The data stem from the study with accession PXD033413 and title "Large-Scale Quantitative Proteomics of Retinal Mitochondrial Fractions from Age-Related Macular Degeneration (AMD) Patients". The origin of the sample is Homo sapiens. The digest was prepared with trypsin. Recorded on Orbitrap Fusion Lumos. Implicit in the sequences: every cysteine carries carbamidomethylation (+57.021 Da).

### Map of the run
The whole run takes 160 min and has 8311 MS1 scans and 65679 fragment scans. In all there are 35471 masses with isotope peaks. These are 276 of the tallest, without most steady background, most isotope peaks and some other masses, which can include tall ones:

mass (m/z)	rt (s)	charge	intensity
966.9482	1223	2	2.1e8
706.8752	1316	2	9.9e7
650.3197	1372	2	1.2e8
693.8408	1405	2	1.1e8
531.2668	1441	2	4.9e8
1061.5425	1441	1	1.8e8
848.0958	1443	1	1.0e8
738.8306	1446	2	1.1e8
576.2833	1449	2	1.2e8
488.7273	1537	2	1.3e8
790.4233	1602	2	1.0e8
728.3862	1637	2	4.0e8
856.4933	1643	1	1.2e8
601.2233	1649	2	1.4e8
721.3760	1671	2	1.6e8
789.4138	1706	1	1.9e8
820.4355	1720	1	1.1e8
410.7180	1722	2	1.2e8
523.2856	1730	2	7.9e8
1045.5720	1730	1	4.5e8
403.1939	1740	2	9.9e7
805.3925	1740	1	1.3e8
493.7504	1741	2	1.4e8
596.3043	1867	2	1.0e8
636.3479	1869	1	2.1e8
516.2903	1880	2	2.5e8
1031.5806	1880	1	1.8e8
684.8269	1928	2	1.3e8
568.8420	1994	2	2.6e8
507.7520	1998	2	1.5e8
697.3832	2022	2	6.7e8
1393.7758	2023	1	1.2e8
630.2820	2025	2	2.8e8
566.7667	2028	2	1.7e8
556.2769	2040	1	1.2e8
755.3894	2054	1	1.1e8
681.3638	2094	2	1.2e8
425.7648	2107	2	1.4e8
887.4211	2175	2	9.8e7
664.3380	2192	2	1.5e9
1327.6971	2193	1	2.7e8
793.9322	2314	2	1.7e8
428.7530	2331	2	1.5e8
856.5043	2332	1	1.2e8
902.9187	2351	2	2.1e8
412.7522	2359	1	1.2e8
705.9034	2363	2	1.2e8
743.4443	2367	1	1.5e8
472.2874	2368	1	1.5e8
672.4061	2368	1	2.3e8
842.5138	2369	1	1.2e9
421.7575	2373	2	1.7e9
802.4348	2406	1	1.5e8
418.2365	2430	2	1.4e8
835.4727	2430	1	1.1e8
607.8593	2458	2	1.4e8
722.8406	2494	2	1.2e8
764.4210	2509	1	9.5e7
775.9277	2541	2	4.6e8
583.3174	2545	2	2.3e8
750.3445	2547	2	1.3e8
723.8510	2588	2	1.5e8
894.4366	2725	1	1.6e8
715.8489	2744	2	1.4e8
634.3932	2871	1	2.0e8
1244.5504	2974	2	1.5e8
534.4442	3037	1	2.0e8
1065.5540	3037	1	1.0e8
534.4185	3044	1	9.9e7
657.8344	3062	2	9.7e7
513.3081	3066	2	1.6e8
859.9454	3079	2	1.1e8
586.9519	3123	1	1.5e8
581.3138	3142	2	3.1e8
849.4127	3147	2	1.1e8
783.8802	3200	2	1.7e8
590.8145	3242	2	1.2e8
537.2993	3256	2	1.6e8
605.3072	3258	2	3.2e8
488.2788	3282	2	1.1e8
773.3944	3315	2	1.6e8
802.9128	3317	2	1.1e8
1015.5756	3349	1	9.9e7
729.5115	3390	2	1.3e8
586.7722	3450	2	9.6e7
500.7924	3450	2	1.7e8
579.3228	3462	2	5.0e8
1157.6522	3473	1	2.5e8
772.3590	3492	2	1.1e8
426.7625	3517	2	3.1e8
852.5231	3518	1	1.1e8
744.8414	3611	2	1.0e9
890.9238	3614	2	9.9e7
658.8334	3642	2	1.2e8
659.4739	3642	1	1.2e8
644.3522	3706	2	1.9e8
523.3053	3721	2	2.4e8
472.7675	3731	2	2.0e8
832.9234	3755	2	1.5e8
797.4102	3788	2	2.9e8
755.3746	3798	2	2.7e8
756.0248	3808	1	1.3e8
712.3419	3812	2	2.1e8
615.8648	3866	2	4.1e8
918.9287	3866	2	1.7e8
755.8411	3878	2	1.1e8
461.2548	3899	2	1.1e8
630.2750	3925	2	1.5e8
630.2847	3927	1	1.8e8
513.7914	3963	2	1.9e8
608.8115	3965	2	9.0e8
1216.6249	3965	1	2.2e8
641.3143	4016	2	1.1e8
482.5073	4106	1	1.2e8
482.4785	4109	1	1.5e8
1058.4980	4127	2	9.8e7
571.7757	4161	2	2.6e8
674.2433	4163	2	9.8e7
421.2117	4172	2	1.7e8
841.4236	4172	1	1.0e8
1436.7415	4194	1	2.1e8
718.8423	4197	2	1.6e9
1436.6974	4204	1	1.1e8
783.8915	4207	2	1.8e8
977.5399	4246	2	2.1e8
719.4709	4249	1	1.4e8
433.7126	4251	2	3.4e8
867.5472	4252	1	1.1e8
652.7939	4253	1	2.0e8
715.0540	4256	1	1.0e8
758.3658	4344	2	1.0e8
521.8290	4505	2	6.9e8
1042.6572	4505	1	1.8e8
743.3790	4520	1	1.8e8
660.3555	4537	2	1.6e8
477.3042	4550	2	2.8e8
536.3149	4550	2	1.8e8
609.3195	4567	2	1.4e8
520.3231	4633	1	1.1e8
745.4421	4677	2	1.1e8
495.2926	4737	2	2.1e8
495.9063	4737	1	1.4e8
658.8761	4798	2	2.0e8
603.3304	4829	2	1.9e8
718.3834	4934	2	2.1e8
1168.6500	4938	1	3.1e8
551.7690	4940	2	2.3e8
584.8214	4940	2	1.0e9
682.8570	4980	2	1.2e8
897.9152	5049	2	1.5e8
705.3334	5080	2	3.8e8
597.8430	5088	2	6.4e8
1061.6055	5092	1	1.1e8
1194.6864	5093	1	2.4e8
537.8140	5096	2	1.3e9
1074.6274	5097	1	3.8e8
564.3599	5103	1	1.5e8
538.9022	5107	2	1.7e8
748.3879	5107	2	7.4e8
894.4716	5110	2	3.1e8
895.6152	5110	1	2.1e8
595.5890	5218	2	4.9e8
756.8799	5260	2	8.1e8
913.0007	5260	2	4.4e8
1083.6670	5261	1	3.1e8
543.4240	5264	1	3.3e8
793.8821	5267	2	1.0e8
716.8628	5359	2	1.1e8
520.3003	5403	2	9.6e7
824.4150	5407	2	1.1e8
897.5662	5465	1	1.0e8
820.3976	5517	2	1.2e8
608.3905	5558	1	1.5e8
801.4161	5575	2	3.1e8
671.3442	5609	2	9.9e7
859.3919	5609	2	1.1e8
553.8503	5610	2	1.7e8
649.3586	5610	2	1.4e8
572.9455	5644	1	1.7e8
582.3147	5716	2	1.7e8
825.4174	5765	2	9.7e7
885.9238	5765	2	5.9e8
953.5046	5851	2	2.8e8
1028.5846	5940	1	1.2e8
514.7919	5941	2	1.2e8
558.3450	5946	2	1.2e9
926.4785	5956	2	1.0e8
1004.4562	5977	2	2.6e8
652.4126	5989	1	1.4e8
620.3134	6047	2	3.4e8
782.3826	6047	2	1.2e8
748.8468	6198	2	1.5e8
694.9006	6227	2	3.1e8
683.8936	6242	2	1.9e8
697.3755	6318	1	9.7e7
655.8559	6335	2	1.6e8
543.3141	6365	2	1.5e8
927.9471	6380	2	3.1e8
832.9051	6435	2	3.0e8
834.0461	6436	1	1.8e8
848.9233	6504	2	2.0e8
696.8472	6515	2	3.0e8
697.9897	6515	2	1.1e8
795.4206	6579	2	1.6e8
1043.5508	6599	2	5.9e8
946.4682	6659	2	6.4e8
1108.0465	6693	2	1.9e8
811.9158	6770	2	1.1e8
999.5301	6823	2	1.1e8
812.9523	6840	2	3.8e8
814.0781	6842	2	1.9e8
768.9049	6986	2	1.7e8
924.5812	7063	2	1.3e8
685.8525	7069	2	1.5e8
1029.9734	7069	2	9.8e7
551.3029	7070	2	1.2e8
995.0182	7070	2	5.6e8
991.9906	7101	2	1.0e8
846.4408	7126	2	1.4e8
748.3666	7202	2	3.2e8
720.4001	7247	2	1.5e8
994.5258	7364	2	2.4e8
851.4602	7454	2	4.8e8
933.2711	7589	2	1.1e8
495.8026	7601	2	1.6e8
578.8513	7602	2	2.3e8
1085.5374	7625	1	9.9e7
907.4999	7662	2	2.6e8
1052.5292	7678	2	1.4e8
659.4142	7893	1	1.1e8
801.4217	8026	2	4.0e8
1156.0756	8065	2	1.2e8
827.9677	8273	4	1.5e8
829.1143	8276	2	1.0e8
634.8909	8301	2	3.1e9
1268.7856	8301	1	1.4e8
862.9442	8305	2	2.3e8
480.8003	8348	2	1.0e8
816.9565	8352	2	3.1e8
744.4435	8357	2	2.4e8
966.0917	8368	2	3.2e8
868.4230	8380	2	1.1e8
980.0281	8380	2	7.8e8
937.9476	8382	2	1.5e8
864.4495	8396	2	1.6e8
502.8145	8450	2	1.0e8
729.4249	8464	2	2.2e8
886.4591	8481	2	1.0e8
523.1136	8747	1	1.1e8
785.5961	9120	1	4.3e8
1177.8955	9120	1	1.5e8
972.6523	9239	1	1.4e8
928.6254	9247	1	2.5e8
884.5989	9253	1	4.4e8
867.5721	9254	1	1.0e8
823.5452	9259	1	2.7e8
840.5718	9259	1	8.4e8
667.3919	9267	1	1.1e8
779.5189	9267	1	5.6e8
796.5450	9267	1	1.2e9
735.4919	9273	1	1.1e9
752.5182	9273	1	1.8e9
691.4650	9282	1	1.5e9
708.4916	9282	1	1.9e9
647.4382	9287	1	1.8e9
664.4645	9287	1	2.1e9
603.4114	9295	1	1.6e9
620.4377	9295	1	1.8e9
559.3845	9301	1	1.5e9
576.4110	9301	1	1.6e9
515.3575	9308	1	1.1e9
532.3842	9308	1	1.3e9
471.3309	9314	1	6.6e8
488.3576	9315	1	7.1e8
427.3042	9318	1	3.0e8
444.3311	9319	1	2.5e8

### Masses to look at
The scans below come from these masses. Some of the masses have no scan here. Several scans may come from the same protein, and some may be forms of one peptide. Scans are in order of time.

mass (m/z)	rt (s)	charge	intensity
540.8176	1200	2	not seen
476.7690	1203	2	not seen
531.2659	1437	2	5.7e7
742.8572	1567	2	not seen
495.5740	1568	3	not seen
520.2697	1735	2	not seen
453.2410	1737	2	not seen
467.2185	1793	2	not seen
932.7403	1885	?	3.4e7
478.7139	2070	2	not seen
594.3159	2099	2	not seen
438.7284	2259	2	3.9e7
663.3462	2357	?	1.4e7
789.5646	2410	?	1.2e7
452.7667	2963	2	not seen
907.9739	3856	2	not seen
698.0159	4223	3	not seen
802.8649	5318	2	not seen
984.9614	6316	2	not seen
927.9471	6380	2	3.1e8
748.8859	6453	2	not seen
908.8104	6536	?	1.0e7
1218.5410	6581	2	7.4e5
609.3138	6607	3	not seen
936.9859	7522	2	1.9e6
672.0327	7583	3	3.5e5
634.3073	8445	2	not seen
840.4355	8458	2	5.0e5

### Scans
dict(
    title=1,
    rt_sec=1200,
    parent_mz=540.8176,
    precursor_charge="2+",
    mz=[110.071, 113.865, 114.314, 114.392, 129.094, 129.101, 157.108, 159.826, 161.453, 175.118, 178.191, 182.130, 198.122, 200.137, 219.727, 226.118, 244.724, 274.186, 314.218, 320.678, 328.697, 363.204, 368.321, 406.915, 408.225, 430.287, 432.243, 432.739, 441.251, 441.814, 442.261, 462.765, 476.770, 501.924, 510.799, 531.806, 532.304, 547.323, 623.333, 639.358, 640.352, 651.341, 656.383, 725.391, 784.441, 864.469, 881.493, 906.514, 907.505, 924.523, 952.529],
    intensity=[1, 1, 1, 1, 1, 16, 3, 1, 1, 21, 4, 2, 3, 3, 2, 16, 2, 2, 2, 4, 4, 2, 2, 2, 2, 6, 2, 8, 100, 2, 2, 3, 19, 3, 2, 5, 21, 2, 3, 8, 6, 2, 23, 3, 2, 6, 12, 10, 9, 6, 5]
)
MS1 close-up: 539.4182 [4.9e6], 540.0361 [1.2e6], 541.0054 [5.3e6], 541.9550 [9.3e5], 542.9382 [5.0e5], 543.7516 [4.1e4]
Identified fragments: 441.251 (y7(2+)), 656.383 (y5), 532.304 (prec-NH3(2+)), 175.118 (y1), 476.770 (y8(2+)), 226.118 (int(PQ)), 881.493 (y7), 906.514 (b8), 432.739 (y7-NH3(2+)), 639.358 (y5-NH3), 430.287 (y3), 864.469 (y7-NH3), 531.806 (prec-H2O(2+)), 952.529 (y8), 328.697 (y5(2+)), 198.122 (int(PQ-CO)), 157.108 (y1-H2O), 200.137 (b2), 408.225 (b4-NH3), 784.441 (y6), 651.341 (b6), 432.243 (y7-H2O(2+)), 182.130 (b2-H2O)
Top candidate: KAPQPEVRR, probability 99%

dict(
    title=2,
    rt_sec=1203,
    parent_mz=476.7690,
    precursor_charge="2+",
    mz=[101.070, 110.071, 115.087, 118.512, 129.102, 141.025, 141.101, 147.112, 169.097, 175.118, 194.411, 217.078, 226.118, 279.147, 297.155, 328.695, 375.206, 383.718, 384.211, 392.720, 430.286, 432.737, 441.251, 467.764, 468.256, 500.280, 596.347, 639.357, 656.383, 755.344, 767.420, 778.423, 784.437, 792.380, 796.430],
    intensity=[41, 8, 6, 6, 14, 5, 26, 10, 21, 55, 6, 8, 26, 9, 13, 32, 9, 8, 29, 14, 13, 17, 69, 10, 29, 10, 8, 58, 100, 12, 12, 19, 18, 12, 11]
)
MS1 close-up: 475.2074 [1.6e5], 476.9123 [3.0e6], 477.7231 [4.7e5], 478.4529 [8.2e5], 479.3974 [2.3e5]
Compared with scan 1, the neutral mass is about 128.10 Da lighter. Shared peaks include scan 1's y1, y3, y5, y5(2+), y6 and y7(2+). Moved by the same mass: that scan's b8 to 778.423 (b7 here).
Identified fragments: 656.383 (y5), 441.251 (y7(2+)), 639.357 (y5-NH3), 175.118 (y1), 101.070 (imm(Q)), 328.695 (y5(2+)), 384.211 (y6-NH3(2+)), 468.256 (prec-NH3(2+)), 141.101 (a2), 226.118 (int(PQ)), 169.097 (b2), 778.423 (b7), 784.437 (y6), 432.737 (y7-NH3(2+)), 392.720 (y6(2+)), 297.155 (b3), 430.286 (y3), 767.420 (y6-NH3), 467.764 (prec-H2O(2+)), 279.147 (b3-H2O), 383.718 (y6-H2O(2+))
Top candidate: APQPEVRR, probability 99%

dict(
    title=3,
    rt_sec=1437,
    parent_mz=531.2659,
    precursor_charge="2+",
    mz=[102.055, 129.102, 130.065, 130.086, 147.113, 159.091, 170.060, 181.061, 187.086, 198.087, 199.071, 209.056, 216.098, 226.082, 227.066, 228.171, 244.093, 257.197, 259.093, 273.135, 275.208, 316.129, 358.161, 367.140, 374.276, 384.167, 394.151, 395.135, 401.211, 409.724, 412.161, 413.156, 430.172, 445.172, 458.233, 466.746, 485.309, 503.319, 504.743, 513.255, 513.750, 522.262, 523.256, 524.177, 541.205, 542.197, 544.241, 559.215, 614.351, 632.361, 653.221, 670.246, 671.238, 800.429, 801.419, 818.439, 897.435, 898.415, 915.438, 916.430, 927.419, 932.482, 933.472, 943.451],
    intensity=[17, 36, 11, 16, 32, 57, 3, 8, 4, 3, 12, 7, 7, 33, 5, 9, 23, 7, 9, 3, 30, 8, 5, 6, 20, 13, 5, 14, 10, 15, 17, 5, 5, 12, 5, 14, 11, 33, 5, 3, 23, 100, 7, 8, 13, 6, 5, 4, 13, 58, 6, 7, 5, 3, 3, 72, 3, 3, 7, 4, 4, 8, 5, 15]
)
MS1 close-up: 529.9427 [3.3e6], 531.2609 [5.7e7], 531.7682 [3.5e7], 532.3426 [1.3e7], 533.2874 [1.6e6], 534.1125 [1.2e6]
Identified fragments: 522.262 (prec-H2O(2+)), 818.439 (y6), 632.361 (y5), 159.091 (imm(W)), 129.102 (y1-H2O), 226.082 (b2-H2O), 503.319 (y4), 147.113 (y1), 275.208 (y2), 244.093 (b2), 374.276 (y3), 412.161 (b3-H2O), 102.055 (a1), 130.086 (y1-NH3), 409.724 (y6(2+)), 466.746 (y7(2+)), 614.351 (y5-H2O), 541.205 (b4-H2O), 445.172 (int(WEE)), 485.309 (y4-H2O), 401.211 (y6-NH3(2+)), 228.171 (int(VK)), 259.093 (int(EE)), 932.482 (y7), 316.129 (int(WE)), 216.098 (a2), 670.246 (b5-H2O), 257.197 (y2-H2O), 458.233 (y7-NH3(2+)), 544.241 (int(WEEV)), 430.172 (b3), 227.066 (b2-NH3), 358.161 (int(EEV)), 559.215 (b4), 800.429 (y6-H2O), 801.419 (y6-NH3)
Top candidate: ENWEEVKK, probability 99%

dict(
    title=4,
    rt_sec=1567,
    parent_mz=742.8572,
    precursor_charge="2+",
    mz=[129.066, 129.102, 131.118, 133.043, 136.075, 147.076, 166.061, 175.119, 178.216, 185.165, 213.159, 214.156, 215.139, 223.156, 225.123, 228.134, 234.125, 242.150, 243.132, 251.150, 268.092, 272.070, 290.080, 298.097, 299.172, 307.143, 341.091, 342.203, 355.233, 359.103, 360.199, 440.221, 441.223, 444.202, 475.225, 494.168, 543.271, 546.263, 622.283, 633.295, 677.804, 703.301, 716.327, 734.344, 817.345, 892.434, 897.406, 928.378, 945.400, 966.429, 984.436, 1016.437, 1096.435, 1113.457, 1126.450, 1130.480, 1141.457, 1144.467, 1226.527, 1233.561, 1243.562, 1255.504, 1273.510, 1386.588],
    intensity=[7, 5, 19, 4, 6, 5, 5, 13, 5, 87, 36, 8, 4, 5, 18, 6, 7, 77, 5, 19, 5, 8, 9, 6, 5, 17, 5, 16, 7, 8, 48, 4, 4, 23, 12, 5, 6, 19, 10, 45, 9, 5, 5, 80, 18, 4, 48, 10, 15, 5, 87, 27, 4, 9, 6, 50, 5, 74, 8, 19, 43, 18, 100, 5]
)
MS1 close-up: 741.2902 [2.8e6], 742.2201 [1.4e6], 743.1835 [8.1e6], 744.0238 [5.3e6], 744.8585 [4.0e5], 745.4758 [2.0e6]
Identified fragments: 734.344 (prec-NH3(2+)), 242.150 (b2), 1130.480 (y9), 1243.562 (y10), 1016.437 (y8), 444.202 (y3), 225.123 (b2-NH3), 817.345 (y6), 307.143 (y2), 945.400 (y7), 622.283 (y10(2+)), 928.378 (y7-NH3), 677.804 (y11-NH3(2+)), 1113.457 (y9-NH3), 1226.527 (y10-NH3), 214.156 (a2), 355.233 (b3), 543.271 (y4), 299.172 (int(INA)), 703.301 (y5), 129.102 (y1-H2O), 133.043 (imm(C(cam)))
Top candidate: LQINAQNCVHCK, probability 99%
Likely interfering peptide: VIECSYTSADGQR/2 at m/z 743.33, with 175.119 (y1), 213.159 (b2), 342.203 (b3), 360.199 (y3), 475.225 (y4), 546.263 (y5), 633.295 (y6), 897.406 (y8), 984.436 (y9), 1144.467 (y10), 1273.510 (y11), 1386.588 (y12)

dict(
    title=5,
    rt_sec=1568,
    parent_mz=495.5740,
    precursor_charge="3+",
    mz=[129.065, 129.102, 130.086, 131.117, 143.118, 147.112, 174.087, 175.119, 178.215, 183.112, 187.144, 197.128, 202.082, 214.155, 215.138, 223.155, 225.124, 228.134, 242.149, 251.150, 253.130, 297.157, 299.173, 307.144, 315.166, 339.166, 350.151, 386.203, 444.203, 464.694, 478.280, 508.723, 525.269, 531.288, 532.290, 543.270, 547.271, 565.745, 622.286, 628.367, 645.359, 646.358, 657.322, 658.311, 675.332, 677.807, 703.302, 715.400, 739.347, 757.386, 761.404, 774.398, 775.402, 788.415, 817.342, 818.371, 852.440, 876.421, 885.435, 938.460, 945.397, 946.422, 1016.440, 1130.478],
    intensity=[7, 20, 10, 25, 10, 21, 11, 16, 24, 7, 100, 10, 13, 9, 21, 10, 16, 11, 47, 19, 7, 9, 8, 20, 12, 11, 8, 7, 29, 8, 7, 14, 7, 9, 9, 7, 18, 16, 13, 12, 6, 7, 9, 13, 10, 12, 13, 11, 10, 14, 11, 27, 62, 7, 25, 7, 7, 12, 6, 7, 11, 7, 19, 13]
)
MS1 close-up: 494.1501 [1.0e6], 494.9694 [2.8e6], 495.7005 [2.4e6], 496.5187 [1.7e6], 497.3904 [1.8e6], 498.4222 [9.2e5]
The same neutral mass as scan 4, at another charge and at about the same time. The peaks in common include that scan's y3, y4, y5, y6, y7, y8, y9 and y10(2+).
Identified fragments: 242.149 (b2), 444.203 (y3), 817.342 (y6), 147.112 (y1), 129.102 (y1-H2O), 307.144 (y2), 1016.440 (y8), 565.745 (y9(2+)), 225.124 (b2-NH3), 508.723 (y8(2+)), 622.286 (y10(2+)), 703.302 (y5), 1130.478 (y9), 677.807 (y11-NH3(2+)), 945.397 (y7), 130.086 (y1-NH3), 214.155 (a2), 464.694 (y7-NH3(2+)), 299.173 (int(INA)), 543.270 (y4)
Top candidate: LQINAQNCVHCK, probability 99%

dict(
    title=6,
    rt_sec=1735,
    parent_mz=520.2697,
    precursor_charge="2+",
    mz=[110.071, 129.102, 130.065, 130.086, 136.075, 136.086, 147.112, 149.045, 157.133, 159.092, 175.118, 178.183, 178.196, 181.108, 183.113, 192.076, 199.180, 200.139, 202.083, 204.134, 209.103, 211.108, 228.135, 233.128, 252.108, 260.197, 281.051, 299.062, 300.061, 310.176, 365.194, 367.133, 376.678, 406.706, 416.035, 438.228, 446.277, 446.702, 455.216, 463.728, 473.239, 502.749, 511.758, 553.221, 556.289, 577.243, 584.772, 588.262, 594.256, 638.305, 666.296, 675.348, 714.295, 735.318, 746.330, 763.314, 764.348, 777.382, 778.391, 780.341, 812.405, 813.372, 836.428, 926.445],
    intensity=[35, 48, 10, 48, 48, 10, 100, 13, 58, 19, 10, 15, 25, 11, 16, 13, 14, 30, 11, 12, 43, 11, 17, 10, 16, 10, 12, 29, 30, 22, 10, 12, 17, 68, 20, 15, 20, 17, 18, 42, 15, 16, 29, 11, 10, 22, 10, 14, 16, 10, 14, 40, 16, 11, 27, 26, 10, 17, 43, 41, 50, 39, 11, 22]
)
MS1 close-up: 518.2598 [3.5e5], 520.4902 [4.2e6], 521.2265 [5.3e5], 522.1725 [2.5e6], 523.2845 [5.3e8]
Identified fragments: 147.112 (y1), 406.706 (y6(2+)), 812.405 (y6), 130.086 (y1-NH3), 129.102 (y1-H2O), 463.728 (y7(2+)), 780.341 (b6), 675.348 (y5), 110.071 (imm(H)), 200.139 (a2), 511.758 (prec-NH3(2+)), 763.314 (b6-NH3), 926.445 (y7), 446.277 (y3), 159.092 (imm(W)), 455.216 (y7-NH3(2+)), 228.135 (b2), 252.108 (int(NH)), 367.133 (int(HND)), 211.108 (b2-NH3), 365.194 (b3), 260.197 (y2)
Top candidate: LNHNDWIK, probability 99%

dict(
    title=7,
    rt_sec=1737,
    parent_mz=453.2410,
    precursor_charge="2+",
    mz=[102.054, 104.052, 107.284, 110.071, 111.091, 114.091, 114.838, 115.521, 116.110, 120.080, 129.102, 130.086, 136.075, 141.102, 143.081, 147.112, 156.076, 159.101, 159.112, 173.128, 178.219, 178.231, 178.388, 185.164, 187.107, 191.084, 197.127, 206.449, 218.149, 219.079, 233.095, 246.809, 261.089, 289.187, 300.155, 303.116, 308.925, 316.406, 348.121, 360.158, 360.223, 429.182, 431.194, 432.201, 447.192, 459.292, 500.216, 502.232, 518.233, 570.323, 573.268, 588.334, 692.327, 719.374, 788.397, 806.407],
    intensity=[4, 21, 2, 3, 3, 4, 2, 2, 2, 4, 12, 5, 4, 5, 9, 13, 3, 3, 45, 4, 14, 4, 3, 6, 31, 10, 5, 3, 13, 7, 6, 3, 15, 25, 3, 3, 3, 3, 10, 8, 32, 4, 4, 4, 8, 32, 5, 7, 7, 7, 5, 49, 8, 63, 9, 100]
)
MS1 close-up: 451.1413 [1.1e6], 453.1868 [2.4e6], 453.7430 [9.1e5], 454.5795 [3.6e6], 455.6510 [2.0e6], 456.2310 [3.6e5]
Identified fragments: 806.407 (y8), 719.374 (y7), 588.334 (y6), 159.112 (a2), 360.223 (y4), 459.292 (y5), 187.107 (b2), 289.187 (y3), 104.052 (imm(M)), 261.089 (int(ME)), 147.112 (y1), 218.149 (y2), 129.102 (y1-H2O), 191.084 (int(SM-CO)), 348.121 (int(SME)), 788.397 (y8-H2O), 143.081 (int(AA)), 447.192 (b4), 360.158 (int(MEV)), 570.323 (y6-H2O), 219.079 (int(SM)), 233.095 (int(ME-CO)), 130.086 (y1-NH3), 102.054 (imm(E)), 431.194 (int(MEVA)), 429.182 (b4-H2O), 300.155 (int(EVA))
Top candidate: VSMEVAAAK, probability 99%

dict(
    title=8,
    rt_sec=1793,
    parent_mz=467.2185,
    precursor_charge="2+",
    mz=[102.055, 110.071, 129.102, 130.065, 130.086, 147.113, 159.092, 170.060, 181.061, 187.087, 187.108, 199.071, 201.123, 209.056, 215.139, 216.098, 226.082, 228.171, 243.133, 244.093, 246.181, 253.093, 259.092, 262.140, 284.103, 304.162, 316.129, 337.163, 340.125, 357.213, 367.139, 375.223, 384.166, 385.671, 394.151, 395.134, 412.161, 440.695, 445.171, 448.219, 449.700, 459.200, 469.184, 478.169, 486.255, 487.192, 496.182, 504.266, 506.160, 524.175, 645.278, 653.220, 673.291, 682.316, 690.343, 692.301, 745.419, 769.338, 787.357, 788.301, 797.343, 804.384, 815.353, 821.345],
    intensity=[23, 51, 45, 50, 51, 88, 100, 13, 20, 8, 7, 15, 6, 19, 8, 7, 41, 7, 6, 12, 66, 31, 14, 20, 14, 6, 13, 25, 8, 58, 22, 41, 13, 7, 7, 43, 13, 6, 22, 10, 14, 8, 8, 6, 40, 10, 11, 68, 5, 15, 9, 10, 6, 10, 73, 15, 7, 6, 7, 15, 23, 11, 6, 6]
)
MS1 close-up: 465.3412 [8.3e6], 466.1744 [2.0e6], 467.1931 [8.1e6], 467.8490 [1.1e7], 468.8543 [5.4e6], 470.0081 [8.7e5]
Relative to scan 3, the neutral mass is about 128.09 Da lighter. Recurring here: scan 3's b2 and y1. Shifted by that mass: scan 3's y3 to 246.181 (y2 here), y4 to 375.223 (y3 here), y5 to 504.266 (y4 here), y6 to 690.343 (y5 here), y7 to 804.384 (y6 here).
Identified fragments: 159.092 (imm(W)), 147.113 (y1), 690.343 (y5), 504.266 (y4), 246.181 (y2), 357.213 (y3-H2O), 130.086 (y1-NH3), 129.102 (y1-H2O), 375.223 (y3), 226.082 (b2-H2O), 486.255 (y4-H2O), 337.163 (y5-NH3(2+)), 102.055 (a1), 445.171 (int(WEE)), 259.092 (int(EE)), 412.161 (b3-H2O), 316.129 (int(WE)), 244.093 (b2), 804.384 (y6), 228.171 (y2-H2O), 787.357 (y6-NH3), 216.098 (a2)
Top candidate: ENWEEVK, probability 99%
Likely interfering peptide: HDSFWDK/2 at m/z 467.71, with 253.093 (b2), 262.140 (y2), 340.125 (b3), 448.219 (y3), 487.192 (b4), 682.316 (y5), 788.301 (b6), 797.343 (y6)

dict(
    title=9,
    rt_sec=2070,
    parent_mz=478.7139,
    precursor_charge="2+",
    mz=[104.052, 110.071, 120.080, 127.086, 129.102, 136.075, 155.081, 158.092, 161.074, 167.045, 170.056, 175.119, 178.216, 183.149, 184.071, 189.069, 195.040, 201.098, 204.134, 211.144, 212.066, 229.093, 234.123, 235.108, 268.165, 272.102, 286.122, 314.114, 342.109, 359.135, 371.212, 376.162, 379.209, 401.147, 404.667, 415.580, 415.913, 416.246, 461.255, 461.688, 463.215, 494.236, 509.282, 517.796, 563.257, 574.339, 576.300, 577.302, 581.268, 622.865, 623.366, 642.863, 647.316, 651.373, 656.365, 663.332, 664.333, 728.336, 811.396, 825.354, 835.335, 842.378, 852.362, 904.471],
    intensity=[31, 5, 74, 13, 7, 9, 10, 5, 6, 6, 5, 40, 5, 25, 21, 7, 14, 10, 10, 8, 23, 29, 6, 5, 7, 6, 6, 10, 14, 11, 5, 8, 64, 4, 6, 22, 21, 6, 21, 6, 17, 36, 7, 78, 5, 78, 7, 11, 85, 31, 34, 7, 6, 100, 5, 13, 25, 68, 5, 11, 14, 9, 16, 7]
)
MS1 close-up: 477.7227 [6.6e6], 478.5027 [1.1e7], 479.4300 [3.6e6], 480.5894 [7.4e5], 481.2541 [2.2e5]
Identified fragments: 581.268 (y5), 120.080 (imm(F)), 728.336 (y6), 379.209 (y3), 175.119 (y1), 494.236 (y4), 229.093 (b2), 212.066 (b2-NH3), 825.354 (y7-NH3), 359.135 (b3-NH3), 201.098 (a2), 842.378 (y7), 376.162 (b3), 158.092 (y1-NH3), 563.257 (y5-H2O)
Top candidate: NNFSDGFR, probability 99%

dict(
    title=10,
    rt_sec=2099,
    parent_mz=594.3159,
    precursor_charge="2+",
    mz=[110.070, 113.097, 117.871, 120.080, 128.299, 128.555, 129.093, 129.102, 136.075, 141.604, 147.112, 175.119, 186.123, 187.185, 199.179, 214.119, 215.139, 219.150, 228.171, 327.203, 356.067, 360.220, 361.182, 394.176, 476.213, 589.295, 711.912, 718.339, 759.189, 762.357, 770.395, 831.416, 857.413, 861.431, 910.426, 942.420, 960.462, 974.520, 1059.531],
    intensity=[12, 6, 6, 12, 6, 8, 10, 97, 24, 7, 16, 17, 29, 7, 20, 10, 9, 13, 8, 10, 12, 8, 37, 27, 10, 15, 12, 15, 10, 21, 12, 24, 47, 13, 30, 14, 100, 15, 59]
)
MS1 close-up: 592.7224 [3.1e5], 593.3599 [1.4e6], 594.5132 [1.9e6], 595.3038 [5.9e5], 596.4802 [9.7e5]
Identified fragments: 960.462 (y8), 1059.531 (y9), 361.182 (y3), 831.416 (y7), 175.119 (y1), 589.295 (y5), 718.339 (y6), 476.213 (y4), 228.171 (b2)
Top candidate: KVELELDGER, probability 99%

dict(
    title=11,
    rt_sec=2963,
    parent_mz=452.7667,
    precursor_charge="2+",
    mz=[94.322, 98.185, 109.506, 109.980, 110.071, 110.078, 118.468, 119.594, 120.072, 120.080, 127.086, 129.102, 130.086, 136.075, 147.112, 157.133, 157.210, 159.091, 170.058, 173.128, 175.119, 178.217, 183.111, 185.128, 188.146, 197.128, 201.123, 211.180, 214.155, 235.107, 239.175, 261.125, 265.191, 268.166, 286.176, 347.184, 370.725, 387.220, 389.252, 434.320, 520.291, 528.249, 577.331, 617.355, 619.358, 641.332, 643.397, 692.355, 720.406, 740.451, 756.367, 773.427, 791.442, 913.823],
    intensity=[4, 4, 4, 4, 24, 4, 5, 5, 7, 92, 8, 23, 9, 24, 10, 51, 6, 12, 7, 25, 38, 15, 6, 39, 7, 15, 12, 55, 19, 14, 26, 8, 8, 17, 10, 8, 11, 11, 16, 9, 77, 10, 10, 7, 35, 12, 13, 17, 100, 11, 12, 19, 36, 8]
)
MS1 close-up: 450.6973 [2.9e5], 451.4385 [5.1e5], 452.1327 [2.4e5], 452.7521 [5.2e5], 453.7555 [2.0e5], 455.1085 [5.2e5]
Identified fragments: 720.406 (y6), 520.291 (y4), 157.133 (a2), 185.128 (b2), 175.119 (y1), 791.442 (y7), 619.358 (y5), 173.128 (int(TV-CO)), 773.427 (y7-H2O), 268.166 (b3-H2O), 389.252 (y3), 201.123 (int(TV)), 387.220 (y7-H2O(2+)), 286.176 (b3), 183.111 (int(TV-H2O))
Top candidate: LATVMLTR, probability 99%

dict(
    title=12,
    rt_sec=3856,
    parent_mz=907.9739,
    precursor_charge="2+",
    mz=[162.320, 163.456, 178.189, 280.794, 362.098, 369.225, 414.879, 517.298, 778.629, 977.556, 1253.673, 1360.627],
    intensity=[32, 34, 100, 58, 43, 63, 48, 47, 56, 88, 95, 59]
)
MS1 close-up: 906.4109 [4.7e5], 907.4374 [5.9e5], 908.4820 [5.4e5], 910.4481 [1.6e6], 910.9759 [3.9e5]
Identified fragments: 1253.673 (y11), 977.556 (y9), 369.225 (y3)
Top candidate: EVGYLEFTGPPQKPPR, probability 60%

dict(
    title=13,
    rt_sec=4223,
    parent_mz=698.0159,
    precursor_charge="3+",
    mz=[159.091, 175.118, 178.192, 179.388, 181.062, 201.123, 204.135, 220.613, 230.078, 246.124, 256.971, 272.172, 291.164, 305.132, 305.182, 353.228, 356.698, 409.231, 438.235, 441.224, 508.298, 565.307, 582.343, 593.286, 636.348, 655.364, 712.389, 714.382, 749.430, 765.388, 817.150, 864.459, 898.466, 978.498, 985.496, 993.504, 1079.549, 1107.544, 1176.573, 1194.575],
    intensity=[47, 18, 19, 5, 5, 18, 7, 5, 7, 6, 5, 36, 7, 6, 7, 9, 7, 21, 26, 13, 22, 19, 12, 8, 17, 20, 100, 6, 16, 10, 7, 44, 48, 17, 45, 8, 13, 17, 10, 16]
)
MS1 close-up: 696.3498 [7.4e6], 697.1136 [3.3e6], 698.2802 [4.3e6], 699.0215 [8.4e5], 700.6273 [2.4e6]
Identified fragments: 712.389 (y6), 898.466 (y7), 159.091 (imm(W)), 985.496 (y8), 864.459 (b8), 272.172 (y2), 508.298 (y4), 409.231 (y3), 655.364 (y5), 565.307 (b5), 175.118 (y1), 978.498 (b9), 1107.544 (b10), 636.348 (b6), 749.430 (b7), 1194.575 (b11), 1079.549 (a10), 441.224 (y7-NH3(2+)), 1176.573 (b11-H2O), 353.228 (b3), 356.698 (y6(2+)), 230.078 (int(DN))
Top candidate: VPRPDALDNESWGFVHPR, probability 99%

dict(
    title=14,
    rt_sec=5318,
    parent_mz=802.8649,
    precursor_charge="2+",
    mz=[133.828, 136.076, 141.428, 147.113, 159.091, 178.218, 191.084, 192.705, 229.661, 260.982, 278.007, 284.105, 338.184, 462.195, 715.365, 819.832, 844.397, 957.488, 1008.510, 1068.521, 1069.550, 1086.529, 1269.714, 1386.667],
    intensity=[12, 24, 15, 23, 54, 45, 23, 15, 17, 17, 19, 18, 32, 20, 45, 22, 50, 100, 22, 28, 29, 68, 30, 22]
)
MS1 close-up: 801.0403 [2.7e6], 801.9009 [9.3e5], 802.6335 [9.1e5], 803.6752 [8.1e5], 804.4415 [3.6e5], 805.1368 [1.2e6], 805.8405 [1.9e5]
Identified fragments: 957.488 (y9), 1086.529 (y10), 159.091 (imm(W)), 844.397 (y8), 715.365 (y7), 1068.521 (y10-H2O), 147.113 (y1), 191.084 (a2), 1386.667 (y13)
Top candidate: MSGGWELELN(-nh3)GTEAK, probability 35%

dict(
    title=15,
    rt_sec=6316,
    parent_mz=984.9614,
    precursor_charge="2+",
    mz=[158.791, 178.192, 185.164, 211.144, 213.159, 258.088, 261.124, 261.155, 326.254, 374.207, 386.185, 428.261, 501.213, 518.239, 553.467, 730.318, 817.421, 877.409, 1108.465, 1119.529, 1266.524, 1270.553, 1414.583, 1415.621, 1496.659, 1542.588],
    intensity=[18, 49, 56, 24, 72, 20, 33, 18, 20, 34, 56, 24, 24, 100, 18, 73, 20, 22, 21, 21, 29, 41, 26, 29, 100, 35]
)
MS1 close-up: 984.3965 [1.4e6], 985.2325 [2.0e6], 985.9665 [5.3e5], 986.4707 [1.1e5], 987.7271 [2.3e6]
Identified fragments: 518.239 (y4), 730.318 (y6), 213.159 (b2), 386.185 (int(PCK)), 185.164 (a2), 1266.524 (y11), 501.213 (y4-NH3), 258.088 (int(PC)), 261.155 (y2)
Top candidate: IVITEFGTCAFPDPCKN, probability 90%

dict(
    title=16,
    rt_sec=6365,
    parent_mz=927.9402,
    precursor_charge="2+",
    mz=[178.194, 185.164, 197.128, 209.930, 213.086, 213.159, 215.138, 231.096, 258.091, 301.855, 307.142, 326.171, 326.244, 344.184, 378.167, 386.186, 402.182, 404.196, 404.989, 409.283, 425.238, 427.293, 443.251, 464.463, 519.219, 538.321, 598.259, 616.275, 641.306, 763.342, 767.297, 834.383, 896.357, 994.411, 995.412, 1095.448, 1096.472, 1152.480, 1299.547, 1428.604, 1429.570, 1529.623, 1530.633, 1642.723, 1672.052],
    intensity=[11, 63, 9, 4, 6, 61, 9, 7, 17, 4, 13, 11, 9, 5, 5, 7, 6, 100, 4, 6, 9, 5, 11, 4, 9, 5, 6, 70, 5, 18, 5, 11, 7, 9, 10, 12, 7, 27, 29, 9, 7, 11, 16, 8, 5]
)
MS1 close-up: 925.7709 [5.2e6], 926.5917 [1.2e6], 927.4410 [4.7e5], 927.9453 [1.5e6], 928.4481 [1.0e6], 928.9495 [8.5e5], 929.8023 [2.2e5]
Compared with scan 15, the neutral mass is about 114.04 Da lighter. The peaks in common include that scan's b2. Shifted by that mass: that scan's y4 to 404.196 (y3 here), y6 to 616.275 (y5 here), y11 to 1152.480 (y10 here).
Identified fragments: 404.196 (y3), 616.275 (y5), 185.164 (a2), 213.159 (b2), 1299.547 (y11), 1152.480 (y10), 763.342 (y6), 258.091 (int(PC)), 1530.633 (y13 isotope), 307.142 (y2), 1095.448 (y9), 1529.623 (y13), 326.171 (int(ITE-H2O)), 834.383 (y7), 443.251 (int(VITE)), 995.412 (y8 isotope), 519.219 (y4), 994.411 (y8), 215.138 (int(IT)), 197.128 (int(IT-H2O)), 1428.604 (y12), 326.244 (b3), 1642.723 (y14), 231.096 (int(TE)), 386.186 (y3-H2O), 598.259 (y5-H2O), 409.283 (b4-H2O), 213.086 (int(PD)), 378.167 (int(TEF)), 344.184 (int(ITE)), 427.293 (b4), 538.321 (b5-H2O)
Top candidate: IVITEFGTCAFPDPCK, probability 99%

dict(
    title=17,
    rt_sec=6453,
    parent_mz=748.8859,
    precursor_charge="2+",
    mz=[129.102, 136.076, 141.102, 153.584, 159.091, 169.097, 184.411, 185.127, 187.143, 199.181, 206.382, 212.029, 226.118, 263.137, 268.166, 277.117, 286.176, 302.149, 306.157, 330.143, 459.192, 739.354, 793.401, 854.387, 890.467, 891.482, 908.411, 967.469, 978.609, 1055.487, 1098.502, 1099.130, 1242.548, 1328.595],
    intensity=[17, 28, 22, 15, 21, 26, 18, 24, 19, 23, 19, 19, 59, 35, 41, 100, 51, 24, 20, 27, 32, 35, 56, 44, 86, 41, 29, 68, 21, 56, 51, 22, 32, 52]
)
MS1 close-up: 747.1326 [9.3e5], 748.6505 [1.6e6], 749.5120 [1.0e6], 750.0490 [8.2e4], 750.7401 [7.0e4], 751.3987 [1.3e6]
Identified fragments: 967.469 (y9), 286.176 (b3), 1098.502 (y10), 854.387 (y8), 268.166 (b3-H2O), 739.354 (y7), 136.076 (imm(Y)), 185.127 (b2), 129.102 (y1-H2O)
Top candidate: ALTLMLDAAESYAK, probability 90%

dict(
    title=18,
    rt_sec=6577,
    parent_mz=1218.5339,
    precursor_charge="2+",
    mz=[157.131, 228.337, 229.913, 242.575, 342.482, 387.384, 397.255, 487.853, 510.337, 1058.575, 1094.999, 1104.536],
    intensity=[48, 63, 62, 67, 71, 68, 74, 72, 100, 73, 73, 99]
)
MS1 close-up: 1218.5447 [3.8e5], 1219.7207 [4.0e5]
Identified fragments: 510.337 (y4), 1104.536 (y9), 397.255 (y3)
Top candidate: WTDQDDDEDLVDTCAFLHIK, probability 60%

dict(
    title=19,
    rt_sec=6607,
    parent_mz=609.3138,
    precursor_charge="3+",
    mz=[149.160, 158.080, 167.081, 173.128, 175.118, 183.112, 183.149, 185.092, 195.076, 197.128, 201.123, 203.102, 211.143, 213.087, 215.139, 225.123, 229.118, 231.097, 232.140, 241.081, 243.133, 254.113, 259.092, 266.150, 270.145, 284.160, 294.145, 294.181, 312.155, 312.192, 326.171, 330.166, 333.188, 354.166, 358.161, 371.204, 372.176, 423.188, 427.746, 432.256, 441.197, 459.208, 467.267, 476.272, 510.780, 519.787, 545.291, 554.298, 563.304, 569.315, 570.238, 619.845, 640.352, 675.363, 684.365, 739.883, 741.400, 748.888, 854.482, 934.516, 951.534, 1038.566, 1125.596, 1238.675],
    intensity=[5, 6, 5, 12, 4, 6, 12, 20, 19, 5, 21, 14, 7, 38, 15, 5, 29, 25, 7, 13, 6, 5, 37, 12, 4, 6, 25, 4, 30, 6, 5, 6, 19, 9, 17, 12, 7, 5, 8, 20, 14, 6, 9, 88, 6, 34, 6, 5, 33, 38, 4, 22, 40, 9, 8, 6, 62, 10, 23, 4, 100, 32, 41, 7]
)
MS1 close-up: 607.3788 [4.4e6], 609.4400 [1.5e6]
Identified fragments: 951.534 (y9), 476.272 (y9(2+)), 741.400 (y7), 1125.596 (y11), 640.352 (y6), 213.087 (b2-H2O), 569.315 (y5), 259.092 (int(EE)), 519.787 (y10(2+)), 563.304 (y11(2+)), 1038.566 (y10), 312.155 (b3-H2O), 229.118 (int(VE)), 231.097 (b2), 854.482 (y8), 619.845 (y12(2+)), 201.123 (int(TV)), 185.092 (int(SP)), 432.256 (y4), 333.188 (y3), 358.161 (int(VEE)), 215.139 (int(LT)), 203.102 (a2), 441.197 (b4-H2O), 241.081 (int(EE-H2O)), 173.128 (int(TV-CO)), 183.149 (int(PL-CO)), 371.204 (y7(2+)), 748.888 (y14(2+)), 354.166 (int(EEL-H2O)), 467.267 (y9-H2O(2+)), 675.363 (y13-H2O(2+)), 684.365 (y13(2+)), 427.746 (y8(2+)), 211.143 (int(PL)), 372.176 (int(EEL)), 232.140 (y2), 1238.675 (y12), 330.166 (b3), 510.780 (y10-H2O(2+)), 739.883 (y14-H2O(2+)), 459.208 (b4), 183.112 (int(TV-H2O)), 243.133 (int(EL)), 312.192 (int(PLT)), 197.128 (int(LT-H2O)), 554.298 (y11-H2O(2+)), 225.123 (int(EL-H2O)), 167.081 (int(SP-H2O)), 175.118 (y1), 570.238 (b5-H2O), 934.516 (y9-NH3), 294.181 (int(PLT-H2O))
Top candidate: ETVEELSSPLTAHVTGR, probability 99%

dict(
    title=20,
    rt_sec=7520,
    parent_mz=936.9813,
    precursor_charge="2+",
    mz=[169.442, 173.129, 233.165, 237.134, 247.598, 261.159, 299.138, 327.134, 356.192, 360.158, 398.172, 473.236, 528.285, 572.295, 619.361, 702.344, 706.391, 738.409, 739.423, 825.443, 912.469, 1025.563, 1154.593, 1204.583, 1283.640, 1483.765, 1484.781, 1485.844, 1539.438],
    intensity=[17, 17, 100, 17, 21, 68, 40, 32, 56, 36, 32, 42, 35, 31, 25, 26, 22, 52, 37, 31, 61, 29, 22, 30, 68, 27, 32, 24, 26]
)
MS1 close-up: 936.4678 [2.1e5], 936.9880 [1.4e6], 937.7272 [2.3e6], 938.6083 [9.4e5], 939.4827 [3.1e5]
Identified fragments: 233.165 (a2), 1283.640 (y12), 261.159 (b2), 912.469 (y9), 356.192 (y3), 738.409 (y7), 473.236 (b4-H2O), 528.285 (y5), 1484.781 (y14 isotope), 825.443 (y8), 1025.563 (y10), 1483.765 (y14), 1154.593 (y11), 237.134 (int(HV))
Top candidate: LFETVEELSSPLTAHVT, probability 99%

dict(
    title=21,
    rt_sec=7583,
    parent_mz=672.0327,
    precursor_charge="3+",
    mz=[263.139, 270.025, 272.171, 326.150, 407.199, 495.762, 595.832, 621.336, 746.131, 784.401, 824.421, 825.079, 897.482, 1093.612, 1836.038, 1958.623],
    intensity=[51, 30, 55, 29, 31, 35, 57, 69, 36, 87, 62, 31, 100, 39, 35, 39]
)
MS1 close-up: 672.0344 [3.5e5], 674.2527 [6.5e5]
Identified fragments: 897.482 (y7), 784.401 (y6), 621.336 (y5), 824.421 (b7), 595.832 (y10(2+)), 1093.612 (y9), 407.199 (y3)
Top candidate: LPKPDLCPPVLYTLMTR, probability 90%

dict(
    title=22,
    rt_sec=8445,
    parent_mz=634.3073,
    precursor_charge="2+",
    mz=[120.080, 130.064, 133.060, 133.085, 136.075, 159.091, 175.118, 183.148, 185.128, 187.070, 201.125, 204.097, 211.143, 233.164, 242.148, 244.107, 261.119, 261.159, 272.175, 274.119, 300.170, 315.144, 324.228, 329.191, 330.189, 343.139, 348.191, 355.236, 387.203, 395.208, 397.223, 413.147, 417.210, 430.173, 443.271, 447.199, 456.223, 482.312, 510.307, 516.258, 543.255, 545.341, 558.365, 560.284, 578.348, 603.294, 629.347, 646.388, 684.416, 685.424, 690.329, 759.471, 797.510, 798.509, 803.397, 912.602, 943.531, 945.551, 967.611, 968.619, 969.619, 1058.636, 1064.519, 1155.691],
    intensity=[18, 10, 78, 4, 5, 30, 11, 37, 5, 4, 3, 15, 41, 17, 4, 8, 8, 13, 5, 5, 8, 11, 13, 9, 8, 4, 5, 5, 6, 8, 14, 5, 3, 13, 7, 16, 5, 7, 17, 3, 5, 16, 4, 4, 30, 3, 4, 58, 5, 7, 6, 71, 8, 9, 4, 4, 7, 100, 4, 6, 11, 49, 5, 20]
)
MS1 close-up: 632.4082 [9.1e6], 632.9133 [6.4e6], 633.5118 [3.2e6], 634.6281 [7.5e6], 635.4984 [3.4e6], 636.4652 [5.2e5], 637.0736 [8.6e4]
Identified fragments: 133.060 (y1), 159.091 (imm(W)), 120.080 (imm(F)), 233.164 (a2), 447.199 (y4), 204.097 (y2), 261.159 (b2), 430.173 (y4-NH3), 315.144 (int(WGA)), 261.119 (y3), 387.203 (int(WSL)), 690.329 (b6-H2O), 348.191 (b3), 1064.519 (b9), 543.255 (y5-NH3), 187.070 (y2-NH3), 560.284 (y5), 417.210 (b4-H2O), 603.294 (b5-H2O)
Top candidate: FLSSWSLWGAN, probability 99%

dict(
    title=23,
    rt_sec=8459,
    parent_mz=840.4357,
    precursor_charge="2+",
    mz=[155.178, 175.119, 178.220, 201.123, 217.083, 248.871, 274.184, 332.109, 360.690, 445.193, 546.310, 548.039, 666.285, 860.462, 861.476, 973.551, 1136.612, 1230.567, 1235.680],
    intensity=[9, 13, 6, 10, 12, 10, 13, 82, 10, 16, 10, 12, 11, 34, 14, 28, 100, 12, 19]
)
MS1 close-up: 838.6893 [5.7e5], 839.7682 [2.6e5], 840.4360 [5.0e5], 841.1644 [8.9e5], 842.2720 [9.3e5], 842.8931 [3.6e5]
Identified fragments: 1136.612 (y9), 332.109 (b3), 860.462 (y7), 973.551 (y8), 1235.680 (y10), 445.193 (b4), 274.184 (y2), 175.119 (y1), 217.083 (b2)
Top candidate: TDDLVYLNVMELVR, probability 99%

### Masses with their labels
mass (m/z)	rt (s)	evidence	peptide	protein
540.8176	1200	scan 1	KAPQPEVRR	RPE65
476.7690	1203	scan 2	APQPEVRR	RPE65
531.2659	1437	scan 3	ENWEEVKK	RPE65
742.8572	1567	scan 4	LQINAQNCVHCK	ETFDH
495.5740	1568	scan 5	LQINAQNCVHCK	ETFDH
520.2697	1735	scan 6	LNHNDWIK	ATP6V1C1
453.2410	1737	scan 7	VSMEVAAAK	AGPAT3
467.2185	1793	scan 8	ENWEEVK	RPE65
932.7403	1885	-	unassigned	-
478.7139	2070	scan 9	NNFSDGFR	SACM1L
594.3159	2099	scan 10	KVELELDGER	DGKE
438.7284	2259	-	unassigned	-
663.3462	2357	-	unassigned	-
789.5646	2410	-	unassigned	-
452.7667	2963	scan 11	LATVMLTR	NBAS
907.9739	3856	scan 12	EVGYLEFTGPPQKPPR (uncertain)	PTK2B, if the peptide is right
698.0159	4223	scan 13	VPRPDALDNESWGFVHPR	RETREG3
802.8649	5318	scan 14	MSGGWELELN(-nh3)GTEAK (only a guess)	C1QBP, if the peptide is right
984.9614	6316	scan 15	IVITEFGTCAFPDPCKN	RPE65
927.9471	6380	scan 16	IVITEFGTCAFPDPCK	RPE65
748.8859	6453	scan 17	ALTLMLDAAESYAK	SPG11
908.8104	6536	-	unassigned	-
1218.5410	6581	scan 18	WTDQDDDEDLVDTCAFLHIK (uncertain)	CD302 (or a close relative), if the peptide is right
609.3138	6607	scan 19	ETVEELSSPLTAHVTGR	RPE65
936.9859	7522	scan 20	LFETVEELSSPLTAHVT	RPE65
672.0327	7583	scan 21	LPKPDLCPPVLYTLMTR	PTK2B
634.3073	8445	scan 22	FLSSWSLWGAN	RPE65
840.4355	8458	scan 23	TDDLVYLNVMELVR	PTK2B

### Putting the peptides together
- Scans 1, 2, 3, 8, 15, 16, 19, 20 and 22: 9 peptides of Retinoid isomerohydrolase (RPE65, Q16518). These scans cover residues 15-33, 98-114, 264-274, 348-355 and 359-367 of its 533 residues.
- Scans 21 and 23: 2 peptides of Protein-tyrosine kinase 2-beta (PTK2B, Q14289). These scans cover residues 644-660 and 876-889 of its 1009 residues. Scan 12 may belong here too.